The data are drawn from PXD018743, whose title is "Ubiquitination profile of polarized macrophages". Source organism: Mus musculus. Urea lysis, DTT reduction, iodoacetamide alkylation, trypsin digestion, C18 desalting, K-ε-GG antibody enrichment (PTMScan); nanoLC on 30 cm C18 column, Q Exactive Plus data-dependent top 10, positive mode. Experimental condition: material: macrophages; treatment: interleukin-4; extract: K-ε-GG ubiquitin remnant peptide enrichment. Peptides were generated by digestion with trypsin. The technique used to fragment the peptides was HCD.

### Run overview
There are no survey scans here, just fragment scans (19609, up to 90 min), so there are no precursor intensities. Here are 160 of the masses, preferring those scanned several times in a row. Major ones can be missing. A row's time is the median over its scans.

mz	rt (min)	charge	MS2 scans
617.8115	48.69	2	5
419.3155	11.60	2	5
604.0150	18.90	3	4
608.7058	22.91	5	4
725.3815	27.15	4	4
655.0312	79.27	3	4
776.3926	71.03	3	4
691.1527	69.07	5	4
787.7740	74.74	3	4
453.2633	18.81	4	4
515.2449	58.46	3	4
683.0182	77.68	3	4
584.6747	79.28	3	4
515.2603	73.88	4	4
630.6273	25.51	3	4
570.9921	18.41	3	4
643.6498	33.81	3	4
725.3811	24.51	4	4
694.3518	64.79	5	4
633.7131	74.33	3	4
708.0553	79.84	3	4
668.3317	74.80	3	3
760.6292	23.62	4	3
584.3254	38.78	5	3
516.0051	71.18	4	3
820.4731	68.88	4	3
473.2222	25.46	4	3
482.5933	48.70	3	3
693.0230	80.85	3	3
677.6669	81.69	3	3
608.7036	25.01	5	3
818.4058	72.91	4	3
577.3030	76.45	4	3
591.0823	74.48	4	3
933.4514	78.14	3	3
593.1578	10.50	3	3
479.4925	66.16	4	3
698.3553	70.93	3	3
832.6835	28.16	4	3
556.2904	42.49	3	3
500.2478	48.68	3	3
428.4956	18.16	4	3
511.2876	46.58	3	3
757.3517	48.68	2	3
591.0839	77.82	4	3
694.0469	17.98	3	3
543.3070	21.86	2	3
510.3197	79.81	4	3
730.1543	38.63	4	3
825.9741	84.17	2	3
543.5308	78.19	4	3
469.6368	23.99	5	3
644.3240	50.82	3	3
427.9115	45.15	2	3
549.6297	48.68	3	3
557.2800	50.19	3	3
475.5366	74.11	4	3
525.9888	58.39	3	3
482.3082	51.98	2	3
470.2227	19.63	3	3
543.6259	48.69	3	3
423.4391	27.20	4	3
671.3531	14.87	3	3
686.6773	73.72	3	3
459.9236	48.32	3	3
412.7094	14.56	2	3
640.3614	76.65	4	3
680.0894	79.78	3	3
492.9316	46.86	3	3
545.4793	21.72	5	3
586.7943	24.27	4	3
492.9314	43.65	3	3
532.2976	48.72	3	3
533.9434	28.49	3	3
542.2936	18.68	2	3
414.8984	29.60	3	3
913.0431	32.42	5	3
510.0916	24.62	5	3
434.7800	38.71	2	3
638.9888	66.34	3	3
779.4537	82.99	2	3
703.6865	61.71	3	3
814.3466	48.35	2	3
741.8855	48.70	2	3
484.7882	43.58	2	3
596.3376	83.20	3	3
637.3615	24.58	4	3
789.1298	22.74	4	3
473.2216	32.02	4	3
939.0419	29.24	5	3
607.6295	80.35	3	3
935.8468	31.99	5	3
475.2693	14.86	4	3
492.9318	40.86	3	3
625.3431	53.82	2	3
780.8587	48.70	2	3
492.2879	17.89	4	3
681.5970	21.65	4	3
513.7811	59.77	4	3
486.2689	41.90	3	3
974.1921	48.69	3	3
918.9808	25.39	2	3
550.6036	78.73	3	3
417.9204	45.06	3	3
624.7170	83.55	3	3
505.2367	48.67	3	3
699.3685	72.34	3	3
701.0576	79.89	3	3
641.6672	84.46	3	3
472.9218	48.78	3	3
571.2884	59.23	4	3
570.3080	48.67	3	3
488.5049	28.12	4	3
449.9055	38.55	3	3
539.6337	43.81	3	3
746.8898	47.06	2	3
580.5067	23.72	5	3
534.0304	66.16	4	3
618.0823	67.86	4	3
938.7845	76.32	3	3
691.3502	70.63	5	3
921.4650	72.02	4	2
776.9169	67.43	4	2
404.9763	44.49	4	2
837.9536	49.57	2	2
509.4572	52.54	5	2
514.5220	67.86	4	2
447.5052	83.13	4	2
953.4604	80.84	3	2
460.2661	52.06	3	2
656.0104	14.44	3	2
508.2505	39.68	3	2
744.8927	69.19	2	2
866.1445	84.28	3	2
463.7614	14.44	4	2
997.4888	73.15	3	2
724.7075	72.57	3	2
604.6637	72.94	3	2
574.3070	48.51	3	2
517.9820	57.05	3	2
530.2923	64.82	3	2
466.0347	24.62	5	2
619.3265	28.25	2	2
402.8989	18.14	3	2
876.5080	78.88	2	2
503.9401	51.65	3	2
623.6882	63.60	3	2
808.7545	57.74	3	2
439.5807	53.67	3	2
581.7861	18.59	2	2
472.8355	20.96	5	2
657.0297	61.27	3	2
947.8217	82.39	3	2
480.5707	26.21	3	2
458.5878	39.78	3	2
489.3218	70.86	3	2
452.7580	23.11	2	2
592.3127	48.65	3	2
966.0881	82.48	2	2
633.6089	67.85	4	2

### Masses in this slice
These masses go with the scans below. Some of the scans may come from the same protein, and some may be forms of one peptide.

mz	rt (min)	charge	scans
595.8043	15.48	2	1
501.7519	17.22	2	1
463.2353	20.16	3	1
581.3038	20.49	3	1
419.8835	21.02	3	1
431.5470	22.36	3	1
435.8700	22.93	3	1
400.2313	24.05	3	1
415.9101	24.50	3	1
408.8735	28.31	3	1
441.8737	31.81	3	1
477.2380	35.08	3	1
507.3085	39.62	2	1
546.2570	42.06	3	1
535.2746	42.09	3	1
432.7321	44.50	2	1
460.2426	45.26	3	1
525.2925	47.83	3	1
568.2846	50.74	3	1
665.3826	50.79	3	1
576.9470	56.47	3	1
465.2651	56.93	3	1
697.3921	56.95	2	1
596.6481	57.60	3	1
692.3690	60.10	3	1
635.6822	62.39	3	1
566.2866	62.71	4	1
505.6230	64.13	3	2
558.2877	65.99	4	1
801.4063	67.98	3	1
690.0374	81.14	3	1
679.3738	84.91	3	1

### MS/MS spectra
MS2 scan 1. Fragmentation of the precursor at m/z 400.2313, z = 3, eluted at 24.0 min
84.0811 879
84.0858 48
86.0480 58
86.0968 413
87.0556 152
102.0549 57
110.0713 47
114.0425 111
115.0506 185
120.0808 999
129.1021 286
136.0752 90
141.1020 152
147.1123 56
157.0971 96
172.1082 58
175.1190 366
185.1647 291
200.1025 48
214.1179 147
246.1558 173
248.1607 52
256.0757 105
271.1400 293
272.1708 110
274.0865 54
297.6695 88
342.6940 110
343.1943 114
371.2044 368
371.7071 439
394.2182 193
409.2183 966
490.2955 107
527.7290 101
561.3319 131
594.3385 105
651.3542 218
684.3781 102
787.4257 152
Peaks accounted for: y1+ 147.11; y2+ 248.16; y3+ 490.30; y4+ 561.33; y6+ 787.43; y6++ 394.22; y1-H2O+ 129.10; a2+ 185.16; immonium K-NH3 84.08; immonium L/I 86.10; immonium E 102.05
Peptide: VIQAPEAK(+114.04)TK (confidence 99%)
Source protein: Importin-5 (Ipo5, Q8BKC5)

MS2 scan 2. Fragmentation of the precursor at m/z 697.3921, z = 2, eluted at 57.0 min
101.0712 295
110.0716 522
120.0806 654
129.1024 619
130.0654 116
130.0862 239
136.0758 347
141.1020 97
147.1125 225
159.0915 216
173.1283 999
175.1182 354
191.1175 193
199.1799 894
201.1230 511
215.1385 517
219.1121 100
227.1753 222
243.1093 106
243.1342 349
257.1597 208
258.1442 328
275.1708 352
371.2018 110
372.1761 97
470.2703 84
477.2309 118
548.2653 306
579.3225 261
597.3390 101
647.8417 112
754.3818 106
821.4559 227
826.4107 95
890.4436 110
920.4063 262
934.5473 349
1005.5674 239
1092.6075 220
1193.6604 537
Peaks accounted for: y1+ 175.12; y4+ 579.32; y5+ 821.46; y6+ 934.55; y7+ 1005.57; y8+ 1092.61; y9+ 1193.66; y9++ 597.34; b2+ 201.12; a2+ 173.13; immonium Q 101.07; immonium Y 136.08
Peptide: TVTSALK(+114.04)QYLR (confidence 99%)
Source protein: Rho GTPase-activating protein 10 (Arhgap10, Q6Y5D8)

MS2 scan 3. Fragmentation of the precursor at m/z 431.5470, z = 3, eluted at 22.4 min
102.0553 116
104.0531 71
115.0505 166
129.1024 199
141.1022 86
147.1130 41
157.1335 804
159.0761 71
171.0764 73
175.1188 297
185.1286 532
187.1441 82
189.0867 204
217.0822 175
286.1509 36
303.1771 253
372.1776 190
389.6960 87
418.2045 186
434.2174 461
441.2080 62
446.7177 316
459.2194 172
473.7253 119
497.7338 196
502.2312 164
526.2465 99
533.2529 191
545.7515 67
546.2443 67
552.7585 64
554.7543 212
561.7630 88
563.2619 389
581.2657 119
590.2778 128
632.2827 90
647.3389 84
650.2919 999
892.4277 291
Peaks accounted for: y1+ 175.12; y2+ 303.18; y3+ 434.22; y4+ 563.26; y5+ 650.29; y6+ 892.43; y6++ 446.72; y8++ 554.75; y9++ 590.28; b2+ 185.13; y2-NH3+ 286.15; y5-H2O+ 632.28; y7-H2O++ 502.23; y8-H2O++ 545.75; y9-H2O++ 581.27; a2+ 157.13; int(AS) 159.08; int(SE-CO) 189.09; int(SE) 217.08; int(SEK(+114.04)-H2O) 441.21; int(SEK(+114.04)) 459.22; immonium E 102.06; immonium M 104.05
Peptide: LASEK(+114.04)SEMQR (confidence 99%)
Source protein: TLE family member 5 (Tle5, P63002)

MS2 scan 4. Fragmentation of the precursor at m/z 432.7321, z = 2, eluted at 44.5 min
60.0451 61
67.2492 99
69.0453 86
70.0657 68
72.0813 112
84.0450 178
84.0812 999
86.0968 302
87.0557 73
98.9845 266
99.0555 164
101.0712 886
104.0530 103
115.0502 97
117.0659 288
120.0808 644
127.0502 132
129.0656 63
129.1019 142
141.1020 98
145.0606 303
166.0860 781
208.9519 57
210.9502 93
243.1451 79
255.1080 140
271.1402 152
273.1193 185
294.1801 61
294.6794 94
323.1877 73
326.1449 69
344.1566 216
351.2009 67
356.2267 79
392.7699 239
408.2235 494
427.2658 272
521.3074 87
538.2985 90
Peaks accounted for: y1+ 166.09; y2+ 408.22; y3+ 521.31; b2+ 145.06; b3+ 273.12; b4+ 344.16; b2-H2O+ 127.05; b3-H2O+ 255.11; b4-H2O+ 326.14; a2+ 117.07; int(LK(+114.04)) 356.23; int(ALK(+114.04)) 427.27; immonium S 60.05; immonium Q-NH3 84.05; immonium L/I 86.10; immonium Q 101.07; immonium F 120.08
Peptide: GSQALK(+114.04)F (confidence 99%)
Source protein: E3 ubiquitin-protein ligase TRIP12 (Trip12, G5E870)

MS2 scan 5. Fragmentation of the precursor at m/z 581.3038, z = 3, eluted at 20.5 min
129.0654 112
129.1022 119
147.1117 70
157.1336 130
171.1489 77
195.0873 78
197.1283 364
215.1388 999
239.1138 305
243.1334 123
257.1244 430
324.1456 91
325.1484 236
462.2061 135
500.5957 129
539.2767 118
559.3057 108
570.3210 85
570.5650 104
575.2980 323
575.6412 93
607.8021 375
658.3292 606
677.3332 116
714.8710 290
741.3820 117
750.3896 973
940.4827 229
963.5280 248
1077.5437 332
Peaks accounted for: y1+ 147.11; y7+ 940.48; y8+ 1077.54; y8++ 539.28; y9++ 607.80; y10++ 658.33; y11++ 714.87; y12++ 750.39; y12+++ 500.60; b2+ 243.13; y1-H2O+ 129.10; y12-H2O++ 741.38; a2+ 215.14; precursor-H2O+++ 575.30; int(GH) 195.09; int(TH) 239.11
Peptide: EIAITHHVK(+114.04)EGHEK (confidence 95%) or EIAITHHVKEGHEK(+114.04) (confidence 5%)
Source protein: Ribosomal protein S6 kinase alpha-3 (Rps6ka3, P18654)

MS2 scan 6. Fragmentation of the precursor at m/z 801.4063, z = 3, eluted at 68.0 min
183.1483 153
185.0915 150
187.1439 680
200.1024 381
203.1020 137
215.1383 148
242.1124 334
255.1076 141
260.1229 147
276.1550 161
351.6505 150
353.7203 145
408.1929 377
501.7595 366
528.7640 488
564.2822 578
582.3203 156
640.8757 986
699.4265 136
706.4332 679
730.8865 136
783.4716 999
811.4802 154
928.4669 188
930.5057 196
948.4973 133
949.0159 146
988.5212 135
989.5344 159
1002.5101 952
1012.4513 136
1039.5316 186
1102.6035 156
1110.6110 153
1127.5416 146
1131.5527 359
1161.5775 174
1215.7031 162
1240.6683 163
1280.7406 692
Peaks accounted for: y3++ 187.14; y9+ 930.51; y11+ 1161.58; b6++ 351.65; b7++ 408.19; b8+ 928.47; b9++ 528.76; b10++ 564.28
Peptide: HPDHSQLLQALC(+57.02)AAM(+15.99)AGPNLLK selected as M+1 (confidence 75%)
Source protein: Arf-GAP with Rho-GAP domain, ANK repeat and PH domain-containing protein 3 (Arap3, Q8R5G7), if the peptide is right

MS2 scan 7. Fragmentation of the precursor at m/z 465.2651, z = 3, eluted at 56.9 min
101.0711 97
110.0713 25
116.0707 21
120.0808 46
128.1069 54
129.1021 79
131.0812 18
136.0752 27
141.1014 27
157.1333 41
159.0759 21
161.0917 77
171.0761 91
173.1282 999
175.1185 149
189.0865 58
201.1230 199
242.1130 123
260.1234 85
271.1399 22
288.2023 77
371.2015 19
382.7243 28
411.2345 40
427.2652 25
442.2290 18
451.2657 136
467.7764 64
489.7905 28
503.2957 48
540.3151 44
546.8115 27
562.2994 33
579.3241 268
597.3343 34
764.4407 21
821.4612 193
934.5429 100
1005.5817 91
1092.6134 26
The same neutral mass as scan 2, in a different charge state and at about the same time. Recurring here: that scan's b2+, y1+, y4+, y5+, y6+, y7+, y8+ and y9++.
Peaks accounted for: y1+ 175.12; y2+ 288.20; y3+ 451.27; y4+ 579.32; y5+ 821.46; y5++ 411.23; y6+ 934.54; y6++ 467.78; y7+ 1005.58; y7++ 503.30; y8+ 1092.61; y8++ 546.81; y9++ 597.33; b2+ 201.12; y4-NH3+ 562.30; b5-H2O+ 442.23; a2+ 173.13; int(SA-CO) 131.08; int(SA) 159.08; int(TS-CO) 161.09; int(TS-H2O) 171.08; int(TS) 189.09; int(TSA-H2O) 242.11; int(TSA) 260.12; int(K(+114.04)Q) 371.20; int(ALK(+114.04)) 427.27; immonium Q 101.07; immonium Y 136.08
Peptide: TVTSALK(+114.04)QYLR (confidence 99%)
Source protein: Rho GTPase-activating protein 10 (Arhgap10, Q6Y5D8)

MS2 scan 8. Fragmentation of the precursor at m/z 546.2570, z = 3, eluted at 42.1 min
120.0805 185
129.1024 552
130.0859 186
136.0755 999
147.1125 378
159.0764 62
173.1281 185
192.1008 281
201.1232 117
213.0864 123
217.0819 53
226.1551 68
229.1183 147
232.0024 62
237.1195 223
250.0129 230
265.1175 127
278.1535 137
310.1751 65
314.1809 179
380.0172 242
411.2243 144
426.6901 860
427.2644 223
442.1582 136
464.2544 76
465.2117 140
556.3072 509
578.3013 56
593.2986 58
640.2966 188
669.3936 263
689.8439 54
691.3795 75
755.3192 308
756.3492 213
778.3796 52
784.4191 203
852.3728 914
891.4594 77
Peaks accounted for: y1+ 147.11; y2+ 278.15; y4+ 464.25; y5+ 593.30; y6+ 756.35; b2+ 265.12; y1-H2O+ 129.10; y1-NH3+ 130.09; a2+ 237.12; immonium Y 136.08
Peptide: YTDATSK(+114.04)YESVMK (confidence 99%)
Source protein: DnaJ homolog subfamily C member 3 (Dnajc3, Q91YW3)

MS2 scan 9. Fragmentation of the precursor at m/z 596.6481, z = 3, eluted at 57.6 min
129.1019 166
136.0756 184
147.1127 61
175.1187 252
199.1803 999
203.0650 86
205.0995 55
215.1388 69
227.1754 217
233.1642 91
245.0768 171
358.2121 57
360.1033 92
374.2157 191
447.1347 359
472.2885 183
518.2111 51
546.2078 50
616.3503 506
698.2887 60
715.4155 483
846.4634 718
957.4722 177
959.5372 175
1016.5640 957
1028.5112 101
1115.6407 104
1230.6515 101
Peaks accounted for: y1+ 175.12; y3+ 374.22; y4+ 616.35; y5+ 715.42; y5++ 358.21; y6+ 846.46; y7+ 959.54; y8+ 1016.56; y9+ 1115.64; y10+ 1230.65; b2+ 227.18; a2+ 199.18; int(SD) 203.07; int(DE) 245.08; int(DED) 360.10; int(SDED) 447.13
Peptide: LLSDEDVGLMVK(+114.04)QAR (confidence 99%)
Source protein: Neutrophil cytosol factor 4 (Ncf4, P97369)

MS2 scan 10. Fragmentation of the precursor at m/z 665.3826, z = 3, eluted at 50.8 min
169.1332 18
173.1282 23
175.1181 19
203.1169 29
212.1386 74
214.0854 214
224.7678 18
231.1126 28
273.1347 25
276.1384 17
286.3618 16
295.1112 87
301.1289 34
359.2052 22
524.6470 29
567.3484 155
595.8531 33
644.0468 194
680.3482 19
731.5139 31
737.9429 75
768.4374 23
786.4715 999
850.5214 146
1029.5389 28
Peaks accounted for: y1+ 175.12; y11++ 595.85; y14++ 737.94; y15++ 786.47; y15+++ 524.65; y16++ 850.52; y16+++ 567.35; b2+ 295.11; b2-CH4SO+ 231.11; b3-CH4SO+ 359.21; precursor-CH4SO+++ 644.05; int(M(+15.99)K) 276.14
Peptide: FM(+15.99)KPGKVVLVLAGRYSGR (confidence 90%)
Source protein: Large ribosomal subunit protein eL27 (Rpl27, P61358)

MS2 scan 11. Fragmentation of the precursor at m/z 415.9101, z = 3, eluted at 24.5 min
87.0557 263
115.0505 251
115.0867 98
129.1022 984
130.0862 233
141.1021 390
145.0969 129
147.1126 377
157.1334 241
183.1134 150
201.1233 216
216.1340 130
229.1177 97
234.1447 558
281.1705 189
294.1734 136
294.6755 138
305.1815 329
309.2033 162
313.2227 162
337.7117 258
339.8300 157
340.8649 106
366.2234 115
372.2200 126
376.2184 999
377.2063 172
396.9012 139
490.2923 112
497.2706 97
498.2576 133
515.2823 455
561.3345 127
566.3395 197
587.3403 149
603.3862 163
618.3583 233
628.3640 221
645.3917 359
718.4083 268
Peaks accounted for: y1+ 147.11; y2+ 234.14; y3+ 305.18; y4+ 376.22; y5+ 618.36; y6++ 366.22; b3+ 313.22; b5+ 515.28; b6+ 628.36; y1-H2O+ 129.10; y1-NH3+ 130.09; y2-H2O+ 216.13; b2-NH3+ 183.11; b5-H2O+ 497.27; b5-NH3+ 498.26; int(IS) 201.12; int(DL) 229.12
Peptide: KAISDLK(+114.04)AASK (confidence 99%)
Source protein: DnaJ homolog subfamily C member 3 (Dnajc3, Q91YW3)

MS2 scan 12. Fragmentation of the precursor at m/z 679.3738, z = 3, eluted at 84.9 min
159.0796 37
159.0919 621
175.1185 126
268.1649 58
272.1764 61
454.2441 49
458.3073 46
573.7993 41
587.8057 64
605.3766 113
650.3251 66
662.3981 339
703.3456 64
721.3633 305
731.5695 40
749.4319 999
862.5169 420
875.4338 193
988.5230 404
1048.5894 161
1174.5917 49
Peaks accounted for: y1+ 175.12; y4+ 458.31; y5+ 605.38; y6+ 662.40; y7+ 749.43; y8+ 862.52; y9+ 1048.59; b7+ 650.33; b8+ 721.36; b10+ 875.43; b11+ 988.52; b12+ 1174.59; b12++ 587.81; b8-H2O+ 703.35; int(PGL) 268.16; int(PGLW) 454.24; immonium W 159.09
Peptide: SPSHAGLAPGLWLSGFGLLR (confidence 99%)
Source protein: Arf-GAP with Rho-GAP domain, ANK repeat and PH domain-containing protein 3 (Arap3, Q8R5G7)

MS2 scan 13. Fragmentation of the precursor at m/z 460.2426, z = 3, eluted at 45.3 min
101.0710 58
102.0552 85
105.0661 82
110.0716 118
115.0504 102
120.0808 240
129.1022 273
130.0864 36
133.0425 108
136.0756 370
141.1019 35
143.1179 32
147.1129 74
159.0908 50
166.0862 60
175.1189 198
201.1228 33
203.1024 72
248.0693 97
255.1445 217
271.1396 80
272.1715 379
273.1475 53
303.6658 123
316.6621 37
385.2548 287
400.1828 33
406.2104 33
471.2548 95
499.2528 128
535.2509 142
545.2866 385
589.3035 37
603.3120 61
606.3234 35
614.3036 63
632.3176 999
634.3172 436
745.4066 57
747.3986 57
Peaks accounted for: y1+ 175.12; y2+ 272.17; y3+ 385.25; y4+ 545.29; y4++ 273.15; y5+ 632.32; y5++ 316.66; y6+ 745.41; b2+ 406.21; b3+ 535.25; b4+ 634.32; b5+ 747.40; y2-NH3+ 255.14; y5-H2O+ 614.30; a4+ 606.32; int(IS) 201.12; int(SC(+57.02)) 248.07; int(K(+114.04)EV) 471.25; immonium E 102.06; immonium C(cam) 133.04; immonium Y 136.08
Peptide: YK(+114.04)EVISC(+57.02)LPR (confidence 99%)
Source protein: Arf-GAP with Rho-GAP domain, ANK repeat and PH domain-containing protein 3 (Arap3, Q8R5G7)

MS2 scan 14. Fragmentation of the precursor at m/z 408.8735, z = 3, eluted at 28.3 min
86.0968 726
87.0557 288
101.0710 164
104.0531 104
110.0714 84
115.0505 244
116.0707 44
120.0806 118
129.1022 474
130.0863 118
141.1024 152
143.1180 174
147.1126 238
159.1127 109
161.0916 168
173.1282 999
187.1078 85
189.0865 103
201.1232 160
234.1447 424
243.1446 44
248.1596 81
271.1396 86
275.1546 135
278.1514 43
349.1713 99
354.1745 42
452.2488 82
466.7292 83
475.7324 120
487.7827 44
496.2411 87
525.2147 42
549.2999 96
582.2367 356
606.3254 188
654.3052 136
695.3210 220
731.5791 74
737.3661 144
Peaks accounted for: y1+ 147.11; y2+ 248.16; y4+ 452.25; y5+ 549.30; y5++ 275.15; y6+ 606.33; y7+ 737.37; b2+ 189.09; y1-H2O+ 129.10; y1-NH3+ 130.09; y2-NH3++ 116.07; a2+ 161.09; immonium M 104.05; immonium F 120.08
Peptide: TSGK(+114.04)MGPGFTK (confidence 99%)
Source protein: Prostaglandin G/H synthase 1 (Ptgs1, P22437)

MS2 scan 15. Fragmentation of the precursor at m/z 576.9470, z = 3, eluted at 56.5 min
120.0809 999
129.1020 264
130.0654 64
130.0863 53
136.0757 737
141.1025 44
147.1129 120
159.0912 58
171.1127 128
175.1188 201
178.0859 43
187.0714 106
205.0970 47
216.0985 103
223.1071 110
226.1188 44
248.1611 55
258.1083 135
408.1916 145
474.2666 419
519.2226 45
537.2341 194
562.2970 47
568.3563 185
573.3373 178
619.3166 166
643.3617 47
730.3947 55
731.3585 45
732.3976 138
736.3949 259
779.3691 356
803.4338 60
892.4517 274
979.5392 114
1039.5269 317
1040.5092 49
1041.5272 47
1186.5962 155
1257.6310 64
Peaks accounted for: y1+ 147.11; y2+ 248.16; y3+ 408.19; y4+ 537.23; y5+ 779.37; y6+ 892.45; y7+ 1039.53; y8+ 1186.60; y9+ 1257.63; b2+ 171.11; y1-H2O+ 129.10; y1-NH3+ 130.09; y4-H2O+ 519.22; int(GE) 187.07; int(GEA) 258.11; immonium F 120.08
Peptide: LGDGEAFFLK(+114.04)EC(+57.02)TK (confidence 99%)
Source protein: Rho GTPase-activating protein 10 (Arhgap10, Q6Y5D8)

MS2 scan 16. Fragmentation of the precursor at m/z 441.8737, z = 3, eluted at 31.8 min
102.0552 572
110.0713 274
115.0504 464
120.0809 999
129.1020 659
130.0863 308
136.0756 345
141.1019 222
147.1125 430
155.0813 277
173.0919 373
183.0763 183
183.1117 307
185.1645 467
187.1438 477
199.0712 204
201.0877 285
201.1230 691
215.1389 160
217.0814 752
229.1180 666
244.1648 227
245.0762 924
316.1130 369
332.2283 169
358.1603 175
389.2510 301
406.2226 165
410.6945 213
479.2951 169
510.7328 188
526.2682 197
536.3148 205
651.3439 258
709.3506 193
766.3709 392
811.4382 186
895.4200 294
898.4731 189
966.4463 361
Peaks accounted for: y1+ 147.11; y2+ 389.25; y3+ 536.31; y4+ 651.34; y5+ 766.37; y6+ 895.42; y7+ 966.45; b2+ 229.12; b3+ 358.16; y1-H2O+ 129.10; y1-NH3+ 130.09; a2+ 201.12; int(DEA) 316.11; immonium E 102.06; immonium F 120.08
Peptide: LDEAEDDFK(+114.04)K (confidence 99%)
Source protein: DnaJ homolog subfamily C member 3 (Dnajc3, Q91YW3)

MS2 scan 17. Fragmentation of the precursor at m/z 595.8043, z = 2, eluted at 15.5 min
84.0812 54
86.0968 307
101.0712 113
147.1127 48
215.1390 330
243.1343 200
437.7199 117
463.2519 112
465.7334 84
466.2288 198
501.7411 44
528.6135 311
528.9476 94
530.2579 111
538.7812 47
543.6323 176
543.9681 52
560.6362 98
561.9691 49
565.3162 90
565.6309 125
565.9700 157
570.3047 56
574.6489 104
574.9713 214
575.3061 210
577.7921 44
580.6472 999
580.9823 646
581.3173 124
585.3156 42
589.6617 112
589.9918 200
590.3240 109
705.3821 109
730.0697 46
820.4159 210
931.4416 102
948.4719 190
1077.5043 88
Peaks accounted for: y1+ 147.11; y4+ 463.25; y5+ 705.38; y6+ 820.42; y7+ 948.47; y8+ 1077.50; b2+ 243.13; y7-NH3+ 931.44; y7-H2O++ 465.73; y7-NH3++ 466.23; y8-H2O++ 530.26; a2+ 215.14; immonium K-NH3 84.08; immonium L/I 86.10; immonium Q 101.07
Peptide: LEQDK(+114.04)SQTK (confidence 98%)
Source protein: E3 ubiquitin-protein ligase TRIP12 (Trip12, G5E870)

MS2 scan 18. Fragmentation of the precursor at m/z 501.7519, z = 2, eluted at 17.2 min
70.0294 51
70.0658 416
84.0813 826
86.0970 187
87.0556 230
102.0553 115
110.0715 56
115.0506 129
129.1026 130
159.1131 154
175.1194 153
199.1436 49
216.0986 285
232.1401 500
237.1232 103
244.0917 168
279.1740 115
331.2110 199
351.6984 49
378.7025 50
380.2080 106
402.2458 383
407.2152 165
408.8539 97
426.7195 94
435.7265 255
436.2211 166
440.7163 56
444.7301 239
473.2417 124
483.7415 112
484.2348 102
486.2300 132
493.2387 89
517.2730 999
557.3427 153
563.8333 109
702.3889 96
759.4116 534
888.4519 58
Peaks accounted for: y1+ 175.12; y2+ 232.14; y3+ 331.21; y4+ 402.25; y5+ 517.27; y6+ 759.41; y6++ 380.21; y7+ 888.45; y7++ 444.73; b2+ 244.09; b3+ 486.23; y7-H2O++ 435.73; y7-NH3++ 436.22; a1+ 87.06; a2+ 216.10; precursor-NH3++ 493.24; immonium E 102.06
Peptide: NEK(+114.04)DAVGR (confidence 99%)
Source protein: E3 ubiquitin-protein ligase TRIP12 (Trip12, G5E870)

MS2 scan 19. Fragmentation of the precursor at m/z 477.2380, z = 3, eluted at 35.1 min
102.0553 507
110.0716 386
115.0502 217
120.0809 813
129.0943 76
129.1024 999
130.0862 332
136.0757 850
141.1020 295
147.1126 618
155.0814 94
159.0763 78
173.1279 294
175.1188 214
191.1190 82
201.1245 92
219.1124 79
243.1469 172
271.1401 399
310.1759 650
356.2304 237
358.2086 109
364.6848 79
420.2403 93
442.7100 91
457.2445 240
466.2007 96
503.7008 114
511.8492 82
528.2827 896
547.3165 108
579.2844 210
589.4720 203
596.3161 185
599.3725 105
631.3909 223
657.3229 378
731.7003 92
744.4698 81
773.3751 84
Peaks accounted for: y1+ 147.11; y2+ 310.18; y3+ 457.24; y4+ 528.28; y5+ 657.32; b2+ 356.23; b6+ 773.38; y1-H2O+ 129.10; y1-NH3+ 130.09; b7-H2O++ 442.71; int(AF-CO) 191.12; int(AF) 219.11; immonium E 102.06; immonium F 120.08; immonium Y 136.08
Peptide: LK(+114.04)SDNTEAFYK (confidence 99%)
Source protein: DnaJ homolog subfamily C member 3 (Dnajc3, Q91YW3)

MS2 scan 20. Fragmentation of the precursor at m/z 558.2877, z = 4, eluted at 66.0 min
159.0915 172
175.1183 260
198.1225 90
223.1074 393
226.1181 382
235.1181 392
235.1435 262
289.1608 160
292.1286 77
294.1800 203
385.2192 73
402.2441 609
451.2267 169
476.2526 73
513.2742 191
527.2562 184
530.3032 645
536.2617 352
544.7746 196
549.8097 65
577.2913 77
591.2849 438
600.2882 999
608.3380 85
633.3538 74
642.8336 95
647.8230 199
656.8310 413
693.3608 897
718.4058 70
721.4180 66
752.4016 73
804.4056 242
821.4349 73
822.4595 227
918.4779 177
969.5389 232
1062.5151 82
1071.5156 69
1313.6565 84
Peaks accounted for: y1+ 175.12; y2+ 289.16; y3+ 402.24; y4+ 530.30; y5+ 693.36; y7+ 918.48; b2+ 235.12; b5+ 633.35; b8+ 1071.52; b8++ 536.26; b9++ 600.29; b10++ 656.83; y3-NH3+ 385.22; y4-NH3+ 513.27; y6-NH3+ 804.41; y7-NH3++ 451.23; b6-H2O+ 752.40; b8-H2O++ 527.26; b9-H2O++ 591.28; b10-H2O++ 647.82; int(PQ-CO) 198.12; int(PQ) 226.12; int(QY) 292.13; immonium W 159.09
Peptide: HPWIVHWDQLPQYQLNR (confidence 99%)
Source protein: Ribosomal protein S6 kinase alpha-3 (Rps6ka3, P18654)

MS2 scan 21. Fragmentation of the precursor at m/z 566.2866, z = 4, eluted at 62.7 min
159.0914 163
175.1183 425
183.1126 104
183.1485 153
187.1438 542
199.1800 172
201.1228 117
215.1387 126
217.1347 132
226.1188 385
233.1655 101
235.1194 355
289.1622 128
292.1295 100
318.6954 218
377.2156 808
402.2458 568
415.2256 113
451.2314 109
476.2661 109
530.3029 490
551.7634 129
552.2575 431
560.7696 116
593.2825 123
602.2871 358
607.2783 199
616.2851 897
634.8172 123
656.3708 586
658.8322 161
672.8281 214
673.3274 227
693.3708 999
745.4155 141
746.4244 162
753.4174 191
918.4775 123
Peaks accounted for: y1+ 175.12; y2+ 289.16; y3+ 402.25; y4+ 530.30; y5+ 693.37; y7+ 918.48; b2+ 235.12; b8++ 552.26; b9++ 616.29; b10++ 672.83; y7-NH3++ 451.23; b9-H2O++ 607.28; int(PQ) 226.12; int(QY) 292.13; immonium W 159.09; b10++ isotope 673.33
Peptide: HPWIVHW(+31.99)DQLPQYQLNR (confidence 45%) or HPW(+31.99)IVHWDQLPQYQLNR (confidence 40%)
Source protein: Ribosomal protein S6 kinase alpha-3 (Rps6ka3, P18654)

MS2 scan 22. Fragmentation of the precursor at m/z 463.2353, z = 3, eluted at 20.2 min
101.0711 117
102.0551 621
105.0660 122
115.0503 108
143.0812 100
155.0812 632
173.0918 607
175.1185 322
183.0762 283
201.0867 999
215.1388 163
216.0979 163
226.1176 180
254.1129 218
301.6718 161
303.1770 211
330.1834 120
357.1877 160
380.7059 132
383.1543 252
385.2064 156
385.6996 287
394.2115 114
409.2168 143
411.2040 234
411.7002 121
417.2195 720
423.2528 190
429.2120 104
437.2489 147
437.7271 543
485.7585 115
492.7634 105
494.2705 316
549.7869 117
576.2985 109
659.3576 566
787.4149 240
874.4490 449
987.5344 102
Peaks accounted for: y1+ 175.12; y2+ 303.18; y3+ 417.22; y4+ 659.36; y4++ 330.18; y5+ 787.41; y5++ 394.21; y6+ 874.45; y6++ 437.73; y7+ 987.53; y7++ 494.27; b2+ 201.09; y5-NH3++ 385.70; y6-NH3++ 429.21; y7-NH3++ 485.76; y8-H2O++ 549.79; b2-H2O+ 183.08; b3-H2O+ 254.11; b4-H2O+ 383.15; a1+ 102.06; a2+ 173.09; int(AA) 143.08; int(SQ) 216.10; int(K(+114.04)N) 357.19; int(AAEL) 385.21; immonium Q 101.07
Peptide: EAAELSQK(+114.04)NQR (confidence 99%)
Source protein: Arf-GAP with Rho-GAP domain, ANK repeat and PH domain-containing protein 3 (Arap3, Q8R5G7)

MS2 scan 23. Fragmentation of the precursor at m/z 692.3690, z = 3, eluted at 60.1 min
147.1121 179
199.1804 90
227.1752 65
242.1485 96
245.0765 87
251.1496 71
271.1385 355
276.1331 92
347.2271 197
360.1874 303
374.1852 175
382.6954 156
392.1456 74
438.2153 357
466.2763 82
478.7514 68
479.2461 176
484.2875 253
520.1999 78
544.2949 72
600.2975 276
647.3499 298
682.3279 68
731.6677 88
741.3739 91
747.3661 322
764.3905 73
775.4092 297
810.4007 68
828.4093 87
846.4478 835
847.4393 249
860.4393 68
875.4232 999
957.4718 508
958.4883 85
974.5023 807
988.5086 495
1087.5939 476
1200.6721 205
Peaks accounted for: y1+ 147.11; y3+ 347.23; y4+ 484.29; y5+ 647.35; y6+ 775.41; y7+ 846.45; y8+ 974.50; y9+ 1087.59; y9++ 544.29; y10+ 1200.67; y14++ 860.44; b4+ 600.30; b5+ 747.37; b5++ 374.19; b6+ 875.42; b6++ 438.22; b7+ 988.51; y4-H2O+ 466.28; y8-NH3+ 957.47; y8-H2O++ 478.75; y8-NH3++ 479.25; int(LL-CO) 199.18; int(LL) 227.18; int(QL) 242.15; int(DE) 245.08; int(FQ) 276.13; int(DEF) 392.15; int(DEFQ) 520.20
Peptide: IK(+114.04)DEFQLLQAQYHSLK (confidence 99%)
Source protein: TLE family member 5 (Tle5, P63002)

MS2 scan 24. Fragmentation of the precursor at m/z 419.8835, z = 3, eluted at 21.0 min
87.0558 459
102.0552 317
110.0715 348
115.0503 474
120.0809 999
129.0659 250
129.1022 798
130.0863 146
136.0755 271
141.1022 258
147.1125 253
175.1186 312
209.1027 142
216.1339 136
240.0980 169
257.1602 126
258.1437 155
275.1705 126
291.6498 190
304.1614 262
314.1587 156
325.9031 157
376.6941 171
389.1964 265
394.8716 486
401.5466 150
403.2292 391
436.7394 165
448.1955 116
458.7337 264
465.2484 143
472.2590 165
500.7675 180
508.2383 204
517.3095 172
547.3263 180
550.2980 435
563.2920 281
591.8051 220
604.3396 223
Peaks accounted for: y1+ 175.12; y2+ 304.16; y3+ 403.23; y4+ 550.30; y6++ 465.25; y7++ 500.77; b2-H2O+ 240.10; b4-H2O+ 448.20; a1+ 102.06; immonium H 110.07; immonium F 120.08
Peptide: EQAHK(+114.04)FVER (confidence 95%)
Source protein: E3 ubiquitin-protein ligase TRIP12 (Trip12, G5E870)

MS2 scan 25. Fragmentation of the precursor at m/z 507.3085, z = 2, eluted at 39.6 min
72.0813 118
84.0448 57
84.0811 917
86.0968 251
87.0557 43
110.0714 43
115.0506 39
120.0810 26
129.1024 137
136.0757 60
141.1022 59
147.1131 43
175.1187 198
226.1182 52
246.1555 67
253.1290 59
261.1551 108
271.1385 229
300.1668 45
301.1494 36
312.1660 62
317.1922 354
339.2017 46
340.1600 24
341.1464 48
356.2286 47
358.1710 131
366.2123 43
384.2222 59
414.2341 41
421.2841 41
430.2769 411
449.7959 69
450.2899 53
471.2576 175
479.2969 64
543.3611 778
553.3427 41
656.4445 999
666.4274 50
Peaks accounted for: y1+ 175.12; y2+ 246.16; y3+ 317.19; y4+ 430.28; y5+ 543.36; y6+ 656.44; y7++ 449.80; b2+ 358.17; b3+ 471.26; y3-NH3+ 300.17; b2-H2O+ 340.16; b2-NH3+ 341.15; int(K(+114.04)L) 356.23; immonium L/I 86.10
Peptide: DK(+114.04)LLIAAR (confidence 99%)
Source protein: E3 ubiquitin-protein ligase TRIP12 (Trip12, G5E870)

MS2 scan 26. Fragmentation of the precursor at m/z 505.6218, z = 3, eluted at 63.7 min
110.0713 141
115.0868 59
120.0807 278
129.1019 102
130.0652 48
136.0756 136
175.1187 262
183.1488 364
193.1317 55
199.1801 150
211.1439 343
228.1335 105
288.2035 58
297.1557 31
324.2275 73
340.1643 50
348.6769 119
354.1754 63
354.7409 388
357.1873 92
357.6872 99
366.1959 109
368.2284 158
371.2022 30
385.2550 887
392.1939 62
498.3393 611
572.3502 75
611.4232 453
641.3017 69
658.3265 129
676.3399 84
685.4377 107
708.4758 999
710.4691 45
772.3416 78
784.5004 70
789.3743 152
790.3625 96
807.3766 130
Peaks accounted for: y1+ 175.12; y2+ 288.20; y3+ 385.26; y3++ 193.13; y4+ 498.34; y5+ 611.42; y6+ 708.48; y6++ 354.74; b2+ 371.20; b5+ 676.34; b6+ 807.38; y3-NH3+ 368.23; b2-NH3+ 354.18; b5-H2O+ 658.33; b6-H2O+ 789.37; int(PL-CO) 183.15; int(PL) 211.14; int(PLL) 324.23; immonium F 120.08
Peptide: QK(+114.04)FGTMPLLPIR (confidence 99%)
Source protein: Arf-GAP with Rho-GAP domain, ANK repeat and PH domain-containing protein 3 (Arap3, Q8R5G7)

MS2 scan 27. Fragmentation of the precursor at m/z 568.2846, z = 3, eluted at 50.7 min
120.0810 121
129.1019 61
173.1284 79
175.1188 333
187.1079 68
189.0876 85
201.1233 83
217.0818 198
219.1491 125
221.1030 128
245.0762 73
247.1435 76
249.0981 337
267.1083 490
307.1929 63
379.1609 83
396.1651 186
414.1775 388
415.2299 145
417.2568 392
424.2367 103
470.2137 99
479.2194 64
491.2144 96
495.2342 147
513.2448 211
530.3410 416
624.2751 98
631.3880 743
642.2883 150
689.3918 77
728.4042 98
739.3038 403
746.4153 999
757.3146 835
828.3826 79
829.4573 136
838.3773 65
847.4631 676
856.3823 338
Peaks accounted for: y1+ 175.12; y2+ 417.26; y3+ 530.34; y4+ 631.39; y5+ 746.42; y6+ 847.46; y6++ 424.24; b2+ 267.11; b3+ 414.18; b4+ 513.24; b5+ 642.29; b6+ 757.31; b6++ 379.16; b7+ 856.38; b8++ 479.22; y4-H2O++ 307.19; y5-H2O+ 728.40; y6-H2O+ 829.46; y6-H2O++ 415.23; b2-H2O+ 249.10; b3-H2O+ 396.17; b4-H2O+ 495.23; b5-H2O+ 624.28; b6-H2O+ 739.30; b7-H2O+ 838.38; b8-H2O++ 470.21; a7+ 828.38; int(VT-CO) 173.13; int(TD-CO) 189.09; int(VT) 201.12; int(TD) 217.08; int(FV-CO) 219.15; int(ED) 245.08; int(FV) 247.14; int(FVED) 491.21; immonium F 120.08
Peptide: EHFVEDVTDTLK(+114.04)R (confidence 99%)
Source protein: Arf-GAP with Rho-GAP domain, ANK repeat and PH domain-containing protein 3 (Arap3, Q8R5G7)

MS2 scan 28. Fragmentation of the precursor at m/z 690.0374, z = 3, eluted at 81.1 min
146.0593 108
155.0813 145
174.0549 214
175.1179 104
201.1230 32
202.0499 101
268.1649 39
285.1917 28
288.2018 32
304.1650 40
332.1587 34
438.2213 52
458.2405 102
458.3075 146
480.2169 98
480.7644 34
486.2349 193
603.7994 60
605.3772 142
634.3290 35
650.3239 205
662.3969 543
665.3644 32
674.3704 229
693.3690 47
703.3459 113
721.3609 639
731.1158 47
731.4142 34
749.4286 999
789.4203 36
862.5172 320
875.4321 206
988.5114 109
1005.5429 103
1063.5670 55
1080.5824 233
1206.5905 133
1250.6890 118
Relative to scan 12, the neutral mass is about 31.99 Da heavier. The peaks in common include scan 12's b10+, b11+, y1+, y4+, y5+, y6+, y7+ and y8+. Shifted by that mass, divided by the ion's charge: scan 12's b12+ to 1206.59, b12++ to 603.80, y9+ to 1080.58.
Peaks accounted for: y1+ 175.12; y2+ 288.20; y4+ 458.31; y5+ 605.38; y6+ 662.40; y7+ 749.43; y8+ 862.52; y9+ 1080.58; y11+ 1250.69; y12++ 674.37; b5+ 480.22; b7+ 650.32; b8+ 721.36; b10+ 875.43; b10++ 438.22; b11+ 988.51; b12+ 1206.59; b12++ 603.80; y7-H2O+ 731.41; y9-NH3+ 1063.57; y12-H2O++ 665.36; b8-H2O+ 703.35; a8+ 693.37; int(PG) 155.08; int(LS) 201.12; int(PGL) 268.16; int(LW(+31.99)-CO) 304.17; int(LW(+31.99)) 332.16; int(PGLW(+31.99)) 486.23
Peptide: SPSHAGLAPGLW(+31.99)LSGFGLLR (confidence 90%)
Source protein: Arf-GAP with Rho-GAP domain, ANK repeat and PH domain-containing protein 3 (Arap3, Q8R5G7)

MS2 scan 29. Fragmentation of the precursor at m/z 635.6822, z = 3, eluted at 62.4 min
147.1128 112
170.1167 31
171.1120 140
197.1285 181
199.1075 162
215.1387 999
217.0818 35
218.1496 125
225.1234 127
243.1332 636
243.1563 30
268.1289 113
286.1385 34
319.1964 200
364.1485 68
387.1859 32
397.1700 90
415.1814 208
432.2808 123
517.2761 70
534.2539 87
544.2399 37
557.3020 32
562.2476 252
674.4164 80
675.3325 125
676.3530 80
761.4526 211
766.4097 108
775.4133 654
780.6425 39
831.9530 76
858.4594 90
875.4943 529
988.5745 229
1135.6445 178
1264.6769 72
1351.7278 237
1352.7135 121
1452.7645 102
Peaks accounted for: y1+ 147.11; y2+ 218.15; y3+ 319.20; y4+ 432.28; y5+ 674.42; y6+ 761.45; y7+ 875.49; y8+ 988.57; y9+ 1135.64; y10+ 1264.68; y11+ 1351.73; y12+ 1452.76; y13++ 775.41; y13+++ 517.28; y14++ 831.95; b2+ 243.13; y7-NH3+ 858.46; y13-H2O++ 766.41; b2-H2O+ 225.12; a2+ 215.14; int(PT-CO) 171.11; int(PT) 199.11; int(SE) 217.08; int(PTS-H2O) 268.13; int(PTS) 286.14; int(SEF) 364.15; int(PTSE) 415.18; int(INSK(+114.04)) 557.30; int(PTSEF) 562.25; int(PTSEFI) 675.33
Peptide: EIIPTSEFINSK(+114.04)LTAK (confidence 99%)
Source protein: E3 ubiquitin-protein ligase TRIP12 (Trip12, G5E870)

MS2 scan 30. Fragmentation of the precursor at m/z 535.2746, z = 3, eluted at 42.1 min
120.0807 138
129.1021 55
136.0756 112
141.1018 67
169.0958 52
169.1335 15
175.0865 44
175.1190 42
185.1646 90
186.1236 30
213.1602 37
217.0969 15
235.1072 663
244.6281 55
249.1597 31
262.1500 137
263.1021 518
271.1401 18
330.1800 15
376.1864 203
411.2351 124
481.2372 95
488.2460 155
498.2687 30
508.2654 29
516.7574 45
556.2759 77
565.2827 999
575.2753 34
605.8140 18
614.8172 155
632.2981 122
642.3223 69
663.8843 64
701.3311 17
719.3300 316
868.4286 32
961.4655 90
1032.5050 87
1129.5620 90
Peaks accounted for: y1+ 175.12; y2+ 262.15; y4+ 488.25; y4++ 244.63; y5+ 575.28; y6+ 632.30; y7+ 719.33; y8+ 961.47; y8++ 481.24; y9+ 1032.51; y9++ 516.76; y10+ 1129.56; y10++ 565.28; y11++ 614.82; b2+ 263.10; b3+ 376.19; y10-H2O++ 556.28; y11-H2O++ 605.81; a2+ 235.11; int(PA-CO) 141.10; int(PA) 169.10; int(IV-CO) 185.16; int(IV) 213.16; int(PAK(+114.04)) 411.24; int(PAK(+114.04)S) 498.27; int(PAK(+114.04)SGS) 642.32; immonium F 120.08
Peptide: DFIVPAK(+114.04)SGSPESR (confidence 99%)
Source protein: Rho GTPase-activating protein 10 (Arhgap10, Q6Y5D8)

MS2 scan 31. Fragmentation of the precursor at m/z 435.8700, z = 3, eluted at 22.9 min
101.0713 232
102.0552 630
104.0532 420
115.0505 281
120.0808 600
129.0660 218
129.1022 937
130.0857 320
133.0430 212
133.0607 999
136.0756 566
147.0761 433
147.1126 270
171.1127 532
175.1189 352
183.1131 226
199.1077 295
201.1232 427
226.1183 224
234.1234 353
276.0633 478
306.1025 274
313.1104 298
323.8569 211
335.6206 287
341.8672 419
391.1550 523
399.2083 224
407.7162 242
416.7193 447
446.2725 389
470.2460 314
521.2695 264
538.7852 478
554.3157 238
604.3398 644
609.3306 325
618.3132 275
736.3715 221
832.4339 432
Peaks accounted for: y1+ 147.11; y3+ 446.27; y5+ 604.34; y7+ 832.43; y7++ 416.72; b2+ 276.06; y1-H2O+ 129.10; y1-NH3+ 130.09; y7-H2O++ 407.72; immonium M 104.05; immonium C(cam) 133.04
Peptide: DC(+57.02)PTPMGTK(+114.04)GK (confidence 99%)
Source protein: Prostaglandin G/H synthase 1 (Ptgs1, P22437)

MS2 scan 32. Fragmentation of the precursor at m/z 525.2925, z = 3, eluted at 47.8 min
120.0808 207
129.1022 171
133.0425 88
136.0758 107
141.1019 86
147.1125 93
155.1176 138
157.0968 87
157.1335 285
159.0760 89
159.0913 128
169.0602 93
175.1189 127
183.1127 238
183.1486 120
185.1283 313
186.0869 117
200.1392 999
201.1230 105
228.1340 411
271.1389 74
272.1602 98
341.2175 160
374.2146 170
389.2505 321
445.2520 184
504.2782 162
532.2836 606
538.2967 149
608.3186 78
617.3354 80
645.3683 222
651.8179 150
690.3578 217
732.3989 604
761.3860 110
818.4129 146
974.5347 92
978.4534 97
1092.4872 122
Peaks accounted for: y1+ 175.12; y3+ 374.21; y4+ 445.25; y5+ 532.28; y6+ 645.37; y7+ 732.40; y8+ 974.53; y9++ 538.30; y11++ 617.34; b2+ 228.13; b3+ 341.22; a2+ 200.14; int(SA) 159.08; int(IS-H2O) 183.11; int(IS) 201.12; int(AAQ) 271.14; int(ISA) 272.16
Peptide: NLISATK(+114.04)SLSAAQR (confidence 99%)
Source protein: Rho GTPase-activating protein 10 (Arhgap10, Q6Y5D8)

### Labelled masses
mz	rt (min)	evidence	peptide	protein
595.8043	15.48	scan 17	LEQDK(+114.04)SQTK	Trip12
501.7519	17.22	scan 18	NEK(+114.04)DAVGR	Trip12
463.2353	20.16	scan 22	EAAELSQK(+114.04)NQR	Arap3
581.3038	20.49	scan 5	EIAITHHVK(+114.04)EGHEK (site uncertain)	Rps6ka3
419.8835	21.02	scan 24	EQAHK(+114.04)FVER	Trip12
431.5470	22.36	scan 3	LASEK(+114.04)SEMQR	Tle5
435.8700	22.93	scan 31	DC(+57.02)PTPMGTK(+114.04)GK	Ptgs1
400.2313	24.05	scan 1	VIQAPEAK(+114.04)TK	Ipo5
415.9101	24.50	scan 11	KAISDLK(+114.04)AASK	Dnajc3
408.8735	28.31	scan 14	TSGK(+114.04)MGPGFTK	Ptgs1
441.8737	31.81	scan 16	LDEAEDDFK(+114.04)K	Dnajc3
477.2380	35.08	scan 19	LK(+114.04)SDNTEAFYK	Dnajc3
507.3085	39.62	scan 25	DK(+114.04)LLIAAR	Trip12
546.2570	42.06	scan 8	YTDATSK(+114.04)YESVMK	Dnajc3
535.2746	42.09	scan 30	DFIVPAK(+114.04)SGSPESR	Arhgap10
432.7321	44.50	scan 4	GSQALK(+114.04)F	Trip12
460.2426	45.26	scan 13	YK(+114.04)EVISC(+57.02)LPR	Arap3
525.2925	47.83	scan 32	NLISATK(+114.04)SLSAAQR	Arhgap10
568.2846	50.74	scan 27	EHFVEDVTDTLK(+114.04)R	Arap3
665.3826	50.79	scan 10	FM(+15.99)KPGKVVLVLAGRYSGR	Rpl27
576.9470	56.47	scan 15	LGDGEAFFLK(+114.04)EC(+57.02)TK	Arhgap10
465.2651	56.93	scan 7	TVTSALK(+114.04)QYLR	Arhgap10
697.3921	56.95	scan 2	TVTSALK(+114.04)QYLR	Arhgap10
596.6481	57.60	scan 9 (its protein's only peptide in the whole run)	LLSDEDVGLMVK(+114.04)QAR	Ncf4 (rests on one peptide)
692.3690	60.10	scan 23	IK(+114.04)DEFQLLQAQYHSLK	Tle5
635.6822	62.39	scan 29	EIIPTSEFINSK(+114.04)LTAK	Trip12
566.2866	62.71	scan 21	HPWIVHW(+31.99)DQLPQYQLNR (site uncertain)	Rps6ka3
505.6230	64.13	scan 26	QK(+114.04)FGTMPLLPIR	Arap3
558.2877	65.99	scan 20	HPWIVHWDQLPQYQLNR	Rps6ka3
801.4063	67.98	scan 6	HPDHSQLLQALC(+57.02)AAM(+15.99)AGPNLLK selected as M+1 (uncertain)	Arap3, if the peptide is right
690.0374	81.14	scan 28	SPSHAGLAPGLW(+31.99)LSGFGLLR	Arap3
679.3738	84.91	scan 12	SPSHAGLAPGLWLSGFGLLR	Arap3

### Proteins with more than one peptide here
- Scans 2, 7, 15, 30 and 32: 4 peptides of Rho GTPase-activating protein 10 (Arhgap10, Q6Y5D8). These scans cover residues 45-58, 313-326, 454-464 and 478-491 of its 786 residues.
- Scans 3 and 23: 2 peptides of TLE family member 5 (Tle5, P63002). These scans cover residues 29-44 and 50-59 of its 197 residues.
- Scans 4, 17, 18, 24, 25 and 29: 6 peptides of E3 ubiquitin-protein ligase TRIP12 (Trip12, G5E870). These scans cover residues 1128-1136, 1208-1215, 1287-1293, 1529-1544, 1795-1803 and 2009-2016 of its 2025 residues.
- Scans 5, 20 and 21: 2 peptides of Ribosomal protein S6 kinase alpha-3 (Rps6ka3, P18654). These scans cover residues 49-62 and 676-692 of its 740 residues.
- Scans 8, 11, 16 and 19: 4 peptides of DnaJ homolog subfamily C member 3 (Dnajc3, Q91YW3). These scans cover residues 121-130, 206-227 and 284-296 of its 504 residues.
- Scans 12, 13, 22, 26, 27 and 28: 5 peptides of Arf-GAP with Rho-GAP domain, ANK repeat and PH domain-containing protein 3 (Arap3, Q8R5G7). These scans cover residues 805-824, 966-978, 998-1008, 1012-1021 and 1340-1351 of its 1538 residues. Scan 6 may belong here too.
- Scans 14 and 31: 2 peptides of Prostaglandin G/H synthase 1 (Ptgs1, P22437). These scans cover residues 160-170 and 214-224 of its 602 residues.